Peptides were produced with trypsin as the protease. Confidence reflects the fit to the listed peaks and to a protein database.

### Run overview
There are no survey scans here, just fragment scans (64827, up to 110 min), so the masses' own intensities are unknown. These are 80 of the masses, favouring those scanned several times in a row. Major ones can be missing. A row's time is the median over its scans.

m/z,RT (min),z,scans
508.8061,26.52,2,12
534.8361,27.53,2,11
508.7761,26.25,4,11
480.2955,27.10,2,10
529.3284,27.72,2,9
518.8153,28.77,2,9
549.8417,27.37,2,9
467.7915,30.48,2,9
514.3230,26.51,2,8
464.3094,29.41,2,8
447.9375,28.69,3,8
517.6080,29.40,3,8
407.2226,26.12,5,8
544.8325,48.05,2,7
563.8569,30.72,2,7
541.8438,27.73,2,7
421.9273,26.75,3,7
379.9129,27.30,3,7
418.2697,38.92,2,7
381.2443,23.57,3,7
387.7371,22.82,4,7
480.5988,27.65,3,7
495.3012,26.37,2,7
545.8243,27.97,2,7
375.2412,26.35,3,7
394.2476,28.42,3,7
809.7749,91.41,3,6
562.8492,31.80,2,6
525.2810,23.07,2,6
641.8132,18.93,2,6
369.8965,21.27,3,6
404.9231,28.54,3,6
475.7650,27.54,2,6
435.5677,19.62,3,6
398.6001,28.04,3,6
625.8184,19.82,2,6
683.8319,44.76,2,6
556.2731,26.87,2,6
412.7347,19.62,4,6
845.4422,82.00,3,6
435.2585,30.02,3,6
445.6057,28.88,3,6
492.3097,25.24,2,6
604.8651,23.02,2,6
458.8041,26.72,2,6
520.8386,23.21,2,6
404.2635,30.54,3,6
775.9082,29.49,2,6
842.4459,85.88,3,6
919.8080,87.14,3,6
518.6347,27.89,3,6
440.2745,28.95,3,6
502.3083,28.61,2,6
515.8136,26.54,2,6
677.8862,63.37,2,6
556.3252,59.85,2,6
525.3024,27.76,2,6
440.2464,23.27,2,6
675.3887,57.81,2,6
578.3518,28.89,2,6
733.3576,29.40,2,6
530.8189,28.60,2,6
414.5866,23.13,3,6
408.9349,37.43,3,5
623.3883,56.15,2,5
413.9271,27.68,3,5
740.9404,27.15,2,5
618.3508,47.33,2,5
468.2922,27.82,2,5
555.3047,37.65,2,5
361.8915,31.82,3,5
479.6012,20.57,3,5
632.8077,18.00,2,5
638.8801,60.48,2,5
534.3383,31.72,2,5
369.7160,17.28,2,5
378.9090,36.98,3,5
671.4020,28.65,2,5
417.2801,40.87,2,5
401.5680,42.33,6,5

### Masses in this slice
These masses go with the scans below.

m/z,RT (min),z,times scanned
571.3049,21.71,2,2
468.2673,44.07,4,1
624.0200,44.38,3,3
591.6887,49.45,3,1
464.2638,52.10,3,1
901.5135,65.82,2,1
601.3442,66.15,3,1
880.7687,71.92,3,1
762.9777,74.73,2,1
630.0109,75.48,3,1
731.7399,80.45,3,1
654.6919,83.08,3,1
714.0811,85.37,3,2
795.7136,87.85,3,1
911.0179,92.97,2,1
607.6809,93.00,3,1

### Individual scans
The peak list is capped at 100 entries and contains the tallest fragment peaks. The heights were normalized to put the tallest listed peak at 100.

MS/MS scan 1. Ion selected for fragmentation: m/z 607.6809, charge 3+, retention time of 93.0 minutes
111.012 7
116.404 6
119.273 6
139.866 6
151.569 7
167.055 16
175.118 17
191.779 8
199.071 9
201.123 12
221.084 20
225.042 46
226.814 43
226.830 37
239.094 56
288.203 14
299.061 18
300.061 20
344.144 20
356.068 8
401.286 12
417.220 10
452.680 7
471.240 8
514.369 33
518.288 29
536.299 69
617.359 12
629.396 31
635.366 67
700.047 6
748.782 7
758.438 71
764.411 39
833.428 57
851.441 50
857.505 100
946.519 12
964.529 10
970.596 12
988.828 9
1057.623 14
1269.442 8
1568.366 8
Peptide call: (tmtpro)-GSSVESIVEDILIR (very high, 99%)
Fragment matches:
| m/z | ion |
|---|---|
| 175.12 | y1 |
| 201.12 | int(SI) |
| 288.20 | y2 |
| 344.14 | int(VED) |
| 401.29 | y3 |
| 471.24 | int(EDIL) |
| 514.37 | y4 |
| 518.29 | b3-H2O |
| 536.30 | b3 |
| 617.36 | b4-H2O |
| 629.40 | y5 |
| 635.37 | b4 |
| 758.44 | y6 |
| 764.41 | b5 |
| 833.43 | b6-H2O |
| 851.44 | b6 |
| 857.51 | y7 |
| 946.52 | b7-H2O |
| 964.53 | b7 |
| 970.60 | y8 |
| 1057.62 | y9 |

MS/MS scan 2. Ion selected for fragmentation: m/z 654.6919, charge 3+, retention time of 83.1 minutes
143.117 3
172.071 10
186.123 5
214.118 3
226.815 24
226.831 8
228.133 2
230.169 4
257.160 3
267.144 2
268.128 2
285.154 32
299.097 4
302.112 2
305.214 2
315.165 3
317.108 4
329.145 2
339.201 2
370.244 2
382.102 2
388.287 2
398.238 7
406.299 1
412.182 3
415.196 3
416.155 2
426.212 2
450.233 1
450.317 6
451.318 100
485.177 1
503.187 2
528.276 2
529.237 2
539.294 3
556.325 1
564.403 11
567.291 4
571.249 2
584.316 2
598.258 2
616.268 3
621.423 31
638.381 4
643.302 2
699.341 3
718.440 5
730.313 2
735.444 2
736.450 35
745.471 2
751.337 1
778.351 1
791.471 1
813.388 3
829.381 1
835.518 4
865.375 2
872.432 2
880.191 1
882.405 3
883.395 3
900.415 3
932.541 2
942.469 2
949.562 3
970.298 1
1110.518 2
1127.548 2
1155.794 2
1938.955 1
Peptide call: NGLLWDNSLNVDGIK(tmtpro) (very high, 99%)
Fragment matches:
| m/z | ion |
|---|---|
| 172.07 | b2 |
| 186.12 | int(NV-CO) |
| 214.12 | int(NV) |
| 228.13 | int(LN) |
| 257.16 | a3 |
| 267.14 | b3-H2O |
| 268.13 | b3-NH3 |
| 285.15 | b3 |
| 299.10 | int(DNS-H2O) |
| 302.11 | int(WD) |
| 305.21 | cleaved tag |
| 315.17 | int(NSL) |
| 317.11 | int(DNS) |
| 329.15 | int(NVD) |
| 370.24 | a4 |
| 398.24 | b4 |
| 415.20 | int(LWD) |
| 416.16 | int(WDN) |
| 451.32 | y1 |
| 503.19 | int(WDNS) |
| 528.28 | int(LLWD) |
| 529.24 | int(LWDN) |
| 556.33 | a5 |
| 564.40 | y2 |
| 567.29 | b5-NH3 |
| 584.32 | b5 |
| 621.42 | y3 |
| 699.34 | b6 |
| 718.44 | y4-H2O |
| 736.45 | y4 |
| 813.39 | b7 |
| 835.52 | y5 |
| 882.41 | b8-H2O |
| 883.40 | b8-NH3 |
| 900.42 | b8 |
| 932.54 | y6-NH3 |
| 949.56 | y6 |
| 1110.52 | b10-NH3 |
| 1127.55 | b10 |

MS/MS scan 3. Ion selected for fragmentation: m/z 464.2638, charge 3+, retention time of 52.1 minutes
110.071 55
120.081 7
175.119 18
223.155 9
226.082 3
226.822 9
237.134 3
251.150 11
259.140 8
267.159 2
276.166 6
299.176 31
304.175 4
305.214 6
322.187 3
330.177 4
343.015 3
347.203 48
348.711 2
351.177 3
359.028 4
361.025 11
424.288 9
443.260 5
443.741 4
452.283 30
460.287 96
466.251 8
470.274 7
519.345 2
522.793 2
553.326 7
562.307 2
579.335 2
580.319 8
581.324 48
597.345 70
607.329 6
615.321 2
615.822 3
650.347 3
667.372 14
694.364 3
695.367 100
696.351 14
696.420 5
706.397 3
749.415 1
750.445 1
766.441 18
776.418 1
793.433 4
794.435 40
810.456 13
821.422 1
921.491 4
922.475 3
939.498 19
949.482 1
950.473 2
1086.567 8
Peptide call: (tmtpro)-FENVHLATR (very high, 99%)
Fragment matches:
| m/z | ion |
|---|---|
| 110.07 | H immonium |
| 120.08 | F immonium |
| 175.12 | y1 |
| 223.16 | int(HL-CO) |
| 237.13 | int(VH) |
| 251.15 | int(HL) |
| 259.14 | y2-NH3 |
| 276.17 | y2 |
| 299.18 | y5²⁺ |
| 305.21 | cleaved tag |
| 322.19 | int(HLA) |
| 330.18 | y3-NH3 |
| 347.20 | y3 |
| 348.71 | y6²⁺ |
| 351.18 | int(NVH) |
| 424.29 | a1 |
| 443.26 | y4-NH3 |
| 452.28 | b1 |
| 460.29 | y4 |
| 466.25 | b5²⁺ |
| 522.79 | b6²⁺ |
| 553.33 | a2 |
| 579.34 | y5-H2O |
| 580.32 | y5-NH3 |
| 581.32 | b2 |
| 597.35 | y5 |
| 667.37 | a3 |
| 695.37 | b3 |
| 696.42 | y6 |
| 766.44 | a4 |
| 776.42 | b4-H2O |
| 793.43 | y7-NH3 |
| 794.44 | b4 |
| 810.46 | y7 |
| 921.49 | y8-H2O |
| 922.48 | y8-NH3 |
| 939.50 | y8 |

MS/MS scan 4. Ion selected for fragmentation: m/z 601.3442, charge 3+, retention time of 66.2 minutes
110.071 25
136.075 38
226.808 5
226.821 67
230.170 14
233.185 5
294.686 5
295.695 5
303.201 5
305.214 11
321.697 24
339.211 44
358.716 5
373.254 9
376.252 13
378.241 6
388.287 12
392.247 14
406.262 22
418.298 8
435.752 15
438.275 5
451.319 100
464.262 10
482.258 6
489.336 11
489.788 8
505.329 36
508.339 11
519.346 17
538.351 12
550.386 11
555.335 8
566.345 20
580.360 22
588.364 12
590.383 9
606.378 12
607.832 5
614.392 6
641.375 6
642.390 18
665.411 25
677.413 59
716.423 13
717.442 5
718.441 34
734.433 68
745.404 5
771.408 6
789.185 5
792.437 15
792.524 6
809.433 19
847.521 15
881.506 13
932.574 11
Peptide call: (tmtpro)-TISQLYDPEK(tmtpro) (very high, 99%)
Fragment matches:
| m/z | ion |
|---|---|
| 136.08 | Y immonium |
| 305.21 | cleaved tag |
| 339.21 | y3²⁺ |
| 406.26 | b1 |
| 451.32 | y1 |
| 519.35 | b2 |
| 580.36 | y2 |
| 588.36 | b3-H2O |
| 606.38 | b3 |
| 677.41 | y3 |
| 716.42 | b4-H2O |
| 734.43 | b4 |
| 792.44 | y4 |
| 847.52 | b5 |

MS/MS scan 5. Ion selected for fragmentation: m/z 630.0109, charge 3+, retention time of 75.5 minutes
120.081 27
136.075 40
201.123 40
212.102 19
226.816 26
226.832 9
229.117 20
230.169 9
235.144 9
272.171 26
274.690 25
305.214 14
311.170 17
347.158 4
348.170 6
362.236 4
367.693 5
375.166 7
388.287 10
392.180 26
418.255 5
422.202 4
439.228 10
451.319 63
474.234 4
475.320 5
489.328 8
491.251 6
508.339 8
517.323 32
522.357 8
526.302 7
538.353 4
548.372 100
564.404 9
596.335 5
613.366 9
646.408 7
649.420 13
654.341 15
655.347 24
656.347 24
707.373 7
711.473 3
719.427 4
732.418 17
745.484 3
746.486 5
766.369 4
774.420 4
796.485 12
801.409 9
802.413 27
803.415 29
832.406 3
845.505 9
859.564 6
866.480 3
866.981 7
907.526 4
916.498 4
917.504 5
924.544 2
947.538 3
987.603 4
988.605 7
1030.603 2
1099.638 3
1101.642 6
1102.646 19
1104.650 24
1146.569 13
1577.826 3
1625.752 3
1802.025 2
Peptide call: DIYVYPNVQFTPK(tmtpro) (very high, 99%)
Fragment matches:
| m/z | ion |
|---|---|
| 120.08 | F immonium |
| 136.08 | Y immonium |
| 201.12 | a2 |
| 229.12 | b2 |
| 274.69 | y2²⁺ |
| 305.21 | cleaved tag |
| 311.17 | int(PNV) |
| 375.17 | int(YPN) |
| 392.18 | b3 |
| 439.23 | int(PNVQ) |
| 451.32 | y1 |
| 474.23 | int(VYPN) |
| 491.25 | b4 |
| 548.37 | y2 |
| 649.42 | y3 |
| 796.49 | y4 |
| 907.53 | y5-NH3 |
| 924.54 | y5 |

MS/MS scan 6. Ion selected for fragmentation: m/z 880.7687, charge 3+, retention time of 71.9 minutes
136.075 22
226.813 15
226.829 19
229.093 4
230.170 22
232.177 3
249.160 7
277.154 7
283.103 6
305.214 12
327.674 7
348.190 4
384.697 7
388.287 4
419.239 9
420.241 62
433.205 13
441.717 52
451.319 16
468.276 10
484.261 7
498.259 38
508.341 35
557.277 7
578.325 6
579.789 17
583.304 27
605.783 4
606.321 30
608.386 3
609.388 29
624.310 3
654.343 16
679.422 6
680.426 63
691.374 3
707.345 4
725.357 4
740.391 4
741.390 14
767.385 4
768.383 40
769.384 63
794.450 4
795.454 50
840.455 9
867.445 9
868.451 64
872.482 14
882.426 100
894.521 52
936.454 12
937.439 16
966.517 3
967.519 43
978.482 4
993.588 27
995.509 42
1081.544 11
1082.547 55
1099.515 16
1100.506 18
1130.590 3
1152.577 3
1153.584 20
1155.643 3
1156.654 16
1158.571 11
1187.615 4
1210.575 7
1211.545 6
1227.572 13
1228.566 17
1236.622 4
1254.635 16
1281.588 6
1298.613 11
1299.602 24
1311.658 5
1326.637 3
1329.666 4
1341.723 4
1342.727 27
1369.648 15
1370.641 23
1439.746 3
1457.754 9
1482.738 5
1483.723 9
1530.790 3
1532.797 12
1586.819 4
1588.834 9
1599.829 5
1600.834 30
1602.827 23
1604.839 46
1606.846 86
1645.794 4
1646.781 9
Peptide call: (tmtpro)-YDANNIYLAAQYT(-h2o)QTYNATR (moderate, 70%) / (tmtpro)-YDANNIYLAAQYTQT(-h2o)YNATR (very low, 15%) / another sequence or form (very low, 15%)
The fragments leave the site open.
Fragment matches, taking the likeliest candidate:
| m/z | ion |
|---|---|
| 136.08 | Y immonium |
| 305.21 | cleaved tag |
| 348.19 | int(YLA) |
| 468.28 | b1 |
| 583.30 | b2 |
| 605.78 | y10-NH3²⁺ |
| 624.31 | y5 |
| 654.34 | b3 |
| 707.35 | y6-H2O |
| 725.36 | y6 |
| 740.39 | a4 |
| 768.38 | b4 |
| 882.43 | b5 |
| 936.45 | y8 |
| 967.52 | a6 |
| 978.48 | b6-NH3 |
| 995.51 | b6 |
| 1099.52 | y9 |
| 1158.57 | b7 |
| 1227.57 | y10 |
| 1228.57 | y10+i |
| 1254.64 | b8-NH3 |
| 1281.59 | y11-NH3 |
| 1298.61 | y11 |
| 1369.65 | y12 |
| 1370.64 | y12+i |
| 1482.74 | y13 |
| 1645.79 | y14 |

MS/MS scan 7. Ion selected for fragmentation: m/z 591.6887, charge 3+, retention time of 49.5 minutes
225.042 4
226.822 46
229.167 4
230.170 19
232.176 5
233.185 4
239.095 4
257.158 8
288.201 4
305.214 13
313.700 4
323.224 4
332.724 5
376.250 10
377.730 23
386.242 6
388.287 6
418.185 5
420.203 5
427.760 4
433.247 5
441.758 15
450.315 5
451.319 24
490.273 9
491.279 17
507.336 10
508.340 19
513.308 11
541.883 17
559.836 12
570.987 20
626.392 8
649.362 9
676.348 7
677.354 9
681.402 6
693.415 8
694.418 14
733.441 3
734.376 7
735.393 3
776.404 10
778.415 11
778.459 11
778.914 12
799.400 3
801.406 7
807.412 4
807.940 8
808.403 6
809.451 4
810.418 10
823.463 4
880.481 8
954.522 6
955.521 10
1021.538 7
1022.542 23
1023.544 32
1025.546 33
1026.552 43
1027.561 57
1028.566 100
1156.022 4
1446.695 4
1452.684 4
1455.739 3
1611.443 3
Peptide call: (tmtpro)-AHLQQLPETK(tmtpro) (high, 90%)
Fragment matches:
| m/z | ion |
|---|---|
| 257.16 | b2²⁺ |
| 305.21 | cleaved tag |
| 313.70 | b3²⁺ |
| 376.25 | b1 |
| 377.73 | b4²⁺ |
| 433.25 | b5-NH3²⁺ |
| 441.76 | b5²⁺ |
| 451.32 | y1 |
| 513.31 | b2 |
| 626.39 | b3 |
| 681.40 | y3 |
| 778.46 | y4 |

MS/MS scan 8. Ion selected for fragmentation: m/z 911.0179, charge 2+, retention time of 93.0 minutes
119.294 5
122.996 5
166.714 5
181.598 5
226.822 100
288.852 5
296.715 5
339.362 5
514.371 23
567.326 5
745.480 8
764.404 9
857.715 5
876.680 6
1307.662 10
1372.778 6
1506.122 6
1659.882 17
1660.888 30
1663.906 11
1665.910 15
Peptide call: (tmtpro)-GSSVESIVEDILIR (low, 60%) / another sequence or form (low, 40%)
Fragment matches:
| m/z | ion |
|---|---|
| 514.37 | y4 |
| 764.40 | b5 |
| 1307.66 | b10 |
| 1372.78 | y12 |

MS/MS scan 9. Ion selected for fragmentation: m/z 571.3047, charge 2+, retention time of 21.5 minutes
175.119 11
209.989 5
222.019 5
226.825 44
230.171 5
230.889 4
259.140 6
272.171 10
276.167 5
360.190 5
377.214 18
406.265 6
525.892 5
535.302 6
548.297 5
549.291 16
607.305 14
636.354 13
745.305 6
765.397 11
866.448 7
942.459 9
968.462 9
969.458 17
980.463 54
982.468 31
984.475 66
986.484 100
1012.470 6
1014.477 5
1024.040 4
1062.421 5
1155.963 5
Peptide call: (tmtpro)-TETETTR (very high, 99%)
Fragment matches:
| m/z | ion |
|---|---|
| 175.12 | y1 |
| 259.14 | y2-NH3 |
| 276.17 | y2 |
| 360.19 | y3-NH3 |
| 377.21 | y3 |
| 406.27 | b1 |
| 535.30 | b2 |
| 607.31 | y5 |
| 636.35 | b3 |
| 765.40 | b4 |
| 866.45 | b5 |

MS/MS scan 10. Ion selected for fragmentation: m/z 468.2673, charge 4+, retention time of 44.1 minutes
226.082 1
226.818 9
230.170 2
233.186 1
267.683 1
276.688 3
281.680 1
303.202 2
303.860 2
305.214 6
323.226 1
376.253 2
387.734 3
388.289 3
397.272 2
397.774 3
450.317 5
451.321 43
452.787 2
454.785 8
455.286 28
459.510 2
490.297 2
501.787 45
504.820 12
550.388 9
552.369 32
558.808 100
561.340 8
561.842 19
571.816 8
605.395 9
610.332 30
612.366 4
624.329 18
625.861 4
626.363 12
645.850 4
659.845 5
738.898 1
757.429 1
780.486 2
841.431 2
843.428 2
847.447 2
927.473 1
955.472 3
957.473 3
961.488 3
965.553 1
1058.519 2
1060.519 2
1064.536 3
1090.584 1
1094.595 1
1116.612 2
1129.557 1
Peptide call: (tmtpro)-ANQRLDNMATK(tmtpro) (very high, 99%)
Fragment matches:
| m/z | ion |
|---|---|
| 267.68 | y2-H2O²⁺ |
| 276.69 | y2²⁺ |
| 303.20 | y3-H2O²⁺ |
| 305.21 | cleaved tag |
| 376.25 | b1 |
| 387.73 | b4²⁺ |
| 451.32 | y1 |
| 490.30 | b2 |
| 501.79 | b6²⁺ |
| 552.37 | y2 |
| 558.81 | b7²⁺ |
| 605.40 | y3-H2O |
| 624.33 | b8²⁺ |
| 659.85 | b9²⁺ |
| 738.90 | y10-H2O²⁺ |
| 757.43 | b4-NH3 |
| 1116.61 | b7 |

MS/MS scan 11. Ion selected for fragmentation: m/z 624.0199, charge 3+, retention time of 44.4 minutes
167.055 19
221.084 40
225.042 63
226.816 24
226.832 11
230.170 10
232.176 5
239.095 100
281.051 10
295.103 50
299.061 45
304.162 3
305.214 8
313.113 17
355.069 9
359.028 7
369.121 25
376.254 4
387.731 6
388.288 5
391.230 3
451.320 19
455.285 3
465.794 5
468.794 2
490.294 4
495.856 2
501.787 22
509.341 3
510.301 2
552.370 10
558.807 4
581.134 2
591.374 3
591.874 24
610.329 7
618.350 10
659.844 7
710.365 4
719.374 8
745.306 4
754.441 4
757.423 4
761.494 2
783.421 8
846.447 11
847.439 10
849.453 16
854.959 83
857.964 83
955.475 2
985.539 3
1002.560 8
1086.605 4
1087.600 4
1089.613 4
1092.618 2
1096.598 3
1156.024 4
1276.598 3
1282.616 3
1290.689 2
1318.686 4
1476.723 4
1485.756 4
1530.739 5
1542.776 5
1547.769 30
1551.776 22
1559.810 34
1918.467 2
The same neutral mass as scan 10, at another charge and at about the same time. Recurring here: that scan's b1, b2, b4²⁺, b6²⁺, b7²⁺, b9²⁺, y1 and y2.
Peptide call: (tmtpro)-ANQRLDNMATK(tmtpro) (high, 90%)
Fragment matches:
| m/z | ion |
|---|---|
| 305.21 | cleaved tag |
| 376.25 | b1 |
| 387.73 | b4²⁺ |
| 451.32 | y1 |
| 490.29 | b2 |
| 501.79 | b6²⁺ |
| 552.37 | y2 |
| 558.81 | b7²⁺ |
| 618.35 | b3 |
| 659.84 | b9²⁺ |
| 710.37 | b10²⁺ |
| 754.44 | y4 |
| 757.42 | b4-NH3 |
| 985.54 | b6-NH3 |
| 1002.56 | b6 |
| 1096.60 | y7 |
| 1290.69 | a9 |
| 1318.69 | b9 |

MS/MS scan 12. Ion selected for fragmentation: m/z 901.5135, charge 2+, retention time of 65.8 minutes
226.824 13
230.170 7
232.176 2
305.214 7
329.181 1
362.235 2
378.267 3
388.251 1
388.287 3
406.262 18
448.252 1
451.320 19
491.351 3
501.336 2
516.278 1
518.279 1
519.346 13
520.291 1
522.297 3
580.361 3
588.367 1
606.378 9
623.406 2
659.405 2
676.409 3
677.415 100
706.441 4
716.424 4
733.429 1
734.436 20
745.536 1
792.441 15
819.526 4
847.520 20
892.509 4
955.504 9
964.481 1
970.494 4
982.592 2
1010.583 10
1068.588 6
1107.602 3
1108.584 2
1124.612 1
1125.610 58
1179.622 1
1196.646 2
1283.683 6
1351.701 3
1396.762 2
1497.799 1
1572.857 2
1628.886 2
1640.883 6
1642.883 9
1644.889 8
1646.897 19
Same neutral mass as scan 4, in a different charge state and at about the same time. Recurring here: that scan's b2, b3, b4, b5, y1, y2, y3 and y4.
Peptide call: (tmtpro)-TISQLYDPEK(tmtpro) (very high, 99%)
Fragment matches:
| m/z | ion |
|---|---|
| 305.21 | cleaved tag |
| 329.18 | int(ISQ) |
| 378.27 | a1 |
| 406.26 | b1 |
| 451.32 | y1 |
| 491.35 | a2 |
| 501.34 | b2-H2O |
| 519.35 | b2 |
| 580.36 | y2 |
| 588.37 | b3-H2O |
| 606.38 | b3 |
| 659.41 | y3-H2O |
| 677.42 | y3 |
| 706.44 | a4 |
| 716.42 | b4-H2O |
| 734.44 | b4 |
| 792.44 | y4 |
| 819.53 | a5 |
| 847.52 | b5 |
| 892.51 | precursor-H2O²⁺ |
| 955.50 | y5 |
| 982.59 | a6 |
| 1010.58 | b6 |
| 1068.59 | y6 |
| 1107.60 | b7-H2O |
| 1108.58 | b7-NH3 |
| 1125.61 | b7 |
| 1179.62 | y7-NH3 |
| 1196.65 | y7 |
| 1283.68 | y8 |
| 1351.70 | b9 |
| 1396.76 | y9 |

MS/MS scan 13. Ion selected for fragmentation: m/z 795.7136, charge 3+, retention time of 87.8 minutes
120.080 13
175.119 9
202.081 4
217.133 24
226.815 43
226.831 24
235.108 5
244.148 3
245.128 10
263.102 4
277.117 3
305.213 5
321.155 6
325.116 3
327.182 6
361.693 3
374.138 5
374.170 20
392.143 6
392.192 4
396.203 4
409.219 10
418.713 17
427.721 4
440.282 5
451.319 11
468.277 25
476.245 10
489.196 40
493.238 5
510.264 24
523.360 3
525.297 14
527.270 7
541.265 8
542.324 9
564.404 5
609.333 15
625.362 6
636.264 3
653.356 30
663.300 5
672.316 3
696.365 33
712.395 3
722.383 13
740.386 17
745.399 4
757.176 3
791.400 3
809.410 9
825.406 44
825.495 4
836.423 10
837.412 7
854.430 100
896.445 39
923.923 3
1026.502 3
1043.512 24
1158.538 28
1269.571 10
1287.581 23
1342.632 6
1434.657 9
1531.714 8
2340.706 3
Peptide call: (tmtpro)-YGQSNPFEDFAESVTAYR (very high, 99%)
Fragment matches:
| m/z | ion |
|---|---|
| 120.08 | F immonium |
| 175.12 | y1 |
| 202.08 | int(SN) |
| 217.13 | int(PF-CO) |
| 235.11 | int(AY) |
| 245.13 | int(PF) |
| 263.10 | int(DF) |
| 277.12 | int(FE) |
| 305.21 | cleaved tag |
| 321.16 | y2-NH3 |
| 374.17 | int(PFE) |
| 392.14 | int(FED) |
| 392.19 | y3-NH3 |
| 409.22 | y3 |
| 440.28 | a1 |
| 468.28 | b1 |
| 489.20 | int(PFED) |
| 493.24 | y4-NH3 |
| 510.26 | y4 |
| 525.30 | b2 |
| 609.33 | y5 |
| 625.36 | a3 |
| 636.26 | int(PFEDF) |
| 653.36 | b3 |
| 696.37 | y6 |
| 712.40 | a4 |
| 722.38 | b4-H2O |
| 740.39 | b4 |
| 825.41 | y7 |
| 836.42 | b5-H2O |
| 854.43 | b5 |
| 896.45 | y8 |
| 1043.51 | y9 |
| 1158.54 | y10 |
| 1269.57 | y11-H2O |
| 1287.58 | y11 |
| 1434.66 | y12 |
| 1531.71 | y13 |

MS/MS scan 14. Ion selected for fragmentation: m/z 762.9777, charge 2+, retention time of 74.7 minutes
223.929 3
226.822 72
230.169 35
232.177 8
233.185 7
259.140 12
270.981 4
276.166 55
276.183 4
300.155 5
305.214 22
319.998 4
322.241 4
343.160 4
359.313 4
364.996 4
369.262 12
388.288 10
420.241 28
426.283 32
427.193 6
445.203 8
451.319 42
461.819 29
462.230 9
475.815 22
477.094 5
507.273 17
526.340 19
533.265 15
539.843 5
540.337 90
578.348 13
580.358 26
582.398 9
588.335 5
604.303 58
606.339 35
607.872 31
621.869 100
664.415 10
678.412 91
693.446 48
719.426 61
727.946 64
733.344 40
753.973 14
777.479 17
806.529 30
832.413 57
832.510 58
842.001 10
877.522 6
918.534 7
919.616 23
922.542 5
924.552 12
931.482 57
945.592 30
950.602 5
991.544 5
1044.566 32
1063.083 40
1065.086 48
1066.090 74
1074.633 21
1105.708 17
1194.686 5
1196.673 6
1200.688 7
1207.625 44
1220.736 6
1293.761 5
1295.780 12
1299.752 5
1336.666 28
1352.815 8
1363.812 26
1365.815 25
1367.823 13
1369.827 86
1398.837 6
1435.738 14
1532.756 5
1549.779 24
Peptide call: (tmtpro)-DSVLLLEK(tmtpro) (very high, 99%)
Fragment matches:
| m/z | ion |
|---|---|
| 305.21 | cleaved tag |
| 420.24 | b1 |
| 451.32 | y1 |
| 507.27 | b2 |
| 578.35 | a3 |
| 580.36 | y2 |
| 588.34 | b3-H2O |
| 606.34 | b3 |
| 693.45 | y3 |
| 719.43 | b4 |
| 753.97 | precursor-H2O²⁺ |
| 806.53 | y4 |
| 832.51 | b5 |
| 919.62 | y5 |
| 945.59 | b6 |
| 1074.63 | b7 |
| 1105.71 | y7 |
Likely interfering peptide: (tmtpro)-K(tmtpro)NVEYLVVEAAGETR [z=3] - y2 276.17, y4 462.23, y5 533.27, y6 604.30, y7 733.34, y8 832.41, y9 931.48, y10 1044.57, y11 1207.63, y12 1336.67, y13 1435.74, y14 1549.78

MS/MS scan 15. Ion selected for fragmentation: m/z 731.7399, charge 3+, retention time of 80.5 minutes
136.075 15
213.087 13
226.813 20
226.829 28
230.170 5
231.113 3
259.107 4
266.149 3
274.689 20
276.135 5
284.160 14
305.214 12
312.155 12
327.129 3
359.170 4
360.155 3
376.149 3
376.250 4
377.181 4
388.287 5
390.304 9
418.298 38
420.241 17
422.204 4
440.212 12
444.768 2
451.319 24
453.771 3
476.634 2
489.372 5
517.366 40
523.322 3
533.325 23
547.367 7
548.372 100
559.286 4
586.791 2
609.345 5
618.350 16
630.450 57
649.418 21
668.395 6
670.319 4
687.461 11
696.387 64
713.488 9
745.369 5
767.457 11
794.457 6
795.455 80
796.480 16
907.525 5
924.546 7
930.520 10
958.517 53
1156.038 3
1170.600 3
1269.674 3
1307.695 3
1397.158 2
Against scan 5, this peptide measures about 305.19 Da heavier. The peaks in common include scan 5's y1, y2, y2²⁺, y3, y4 and y5.
Peptide call: (tmtpro)-DIYVYPN(deam)VQFTPK(tmtpro) (high, 95%)
Fragment matches:
| m/z | ion |
|---|---|
| 136.08 | Y immonium |
| 213.09 | int(PN(deam)) |
| 274.69 | y2²⁺ |
| 276.14 | int(QF) |
| 305.21 | cleaved tag |
| 312.16 | int(PN(deam)V) |
| 359.17 | int(QFT-H2O) |
| 376.15 | int(YPN(deam)) |
| 377.18 | int(QFT) |
| 420.24 | b1 |
| 440.21 | int(PN(deam)VQ) |
| 451.32 | y1 |
| 453.77 | y5-H2O²⁺ |
| 533.33 | b2 |
| 548.37 | y2 |
| 609.35 | y8-H2O²⁺ |
| 618.35 | y8²⁺ |
| 649.42 | y3 |
| 668.40 | a3 |
| 696.39 | b3 |
| 767.46 | a4 |
| 795.46 | b4 |
| 796.48 | y4 |
| 907.53 | y5-NH3 |
| 924.55 | y5 |
| 930.52 | a5 |
| 958.52 | b5 |
| 1170.60 | b7 |
| 1269.67 | b8 |

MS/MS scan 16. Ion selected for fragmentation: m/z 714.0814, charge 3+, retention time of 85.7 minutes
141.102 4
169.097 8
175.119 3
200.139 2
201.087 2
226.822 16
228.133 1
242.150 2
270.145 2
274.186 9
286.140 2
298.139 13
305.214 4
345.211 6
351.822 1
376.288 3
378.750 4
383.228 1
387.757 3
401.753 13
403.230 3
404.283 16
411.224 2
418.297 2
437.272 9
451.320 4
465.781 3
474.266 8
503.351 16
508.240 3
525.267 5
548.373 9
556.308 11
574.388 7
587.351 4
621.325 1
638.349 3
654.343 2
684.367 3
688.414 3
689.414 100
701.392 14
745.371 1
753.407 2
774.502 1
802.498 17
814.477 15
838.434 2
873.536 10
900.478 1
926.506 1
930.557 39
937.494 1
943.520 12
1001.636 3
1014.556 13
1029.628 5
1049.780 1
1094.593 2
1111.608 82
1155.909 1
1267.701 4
Peptide call: (tmtpro)-VVADIAGVPAQ(deam)INIAEVR (very high, 99%)
Fragment matches:
| m/z | ion |
|---|---|
| 141.10 | int(PA-CO) |
| 169.10 | int(PA) |
| 175.12 | y1 |
| 200.14 | int(IN-CO) |
| 201.09 | int(AQ(deam)) |
| 228.13 | int(IN) |
| 242.15 | int(IAG) |
| 274.19 | y2 |
| 286.14 | int(VAD) |
| 298.14 | int(PAQ(deam)) |
| 305.21 | cleaved tag |
| 376.29 | a1 |
| 403.23 | y3 |
| 404.28 | b1 |
| 411.22 | int(PAQ(deam)I) |
| 474.27 | y4 |
| 503.35 | b2 |
| 525.27 | int(PAQ(deam)IN) |
| 556.31 | y10²⁺ |
| 574.39 | b3 |
| 587.35 | y5 |
| 638.35 | int(PAQ(deam)INI) |
| 684.37 | y6-NH3 |
| 689.41 | b4 |
| 701.39 | y6 |
| 774.50 | a5 |
| 802.50 | b5 |
| 814.48 | y7 |
| 873.54 | b6 |
| 930.56 | b7 |
| 943.52 | y8 |
| 1001.64 | a8 |
| 1014.56 | y9 |
| 1029.63 | b8 |
| 1111.61 | y10 |
| 1267.70 | y12 |

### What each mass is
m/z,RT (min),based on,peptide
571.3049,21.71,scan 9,(tmtpro)-TETETTR
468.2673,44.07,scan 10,(tmtpro)-ANQRLDNMATK(tmtpro)
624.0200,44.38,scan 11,(tmtpro)-ANQRLDNMATK(tmtpro)
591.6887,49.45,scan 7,(tmtpro)-AHLQQLPETK(tmtpro)
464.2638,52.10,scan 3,(tmtpro)-FENVHLATR
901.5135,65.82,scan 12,(tmtpro)-TISQLYDPEK(tmtpro)
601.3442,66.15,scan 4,(tmtpro)-TISQLYDPEK(tmtpro)
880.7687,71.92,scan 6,(tmtpro)-YDANNIYLAAQYT(-h2o)QTYNATR (site uncertain)
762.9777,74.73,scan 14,(tmtpro)-DSVLLLEK(tmtpro)
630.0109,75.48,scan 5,DIYVYPNVQFTPK(tmtpro)
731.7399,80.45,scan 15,(tmtpro)-DIYVYPN(deam)VQFTPK(tmtpro)
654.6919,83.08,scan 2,NGLLWDNSLNVDGIK(tmtpro)
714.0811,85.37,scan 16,(tmtpro)-VVADIAGVPAQ(deam)INIAEVR
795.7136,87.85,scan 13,(tmtpro)-YGQSNPFEDFAESVTAYR
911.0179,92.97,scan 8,(tmtpro)-GSSVESIVEDILIR (uncertain)
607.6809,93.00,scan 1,(tmtpro)-GSSVESIVEDILIR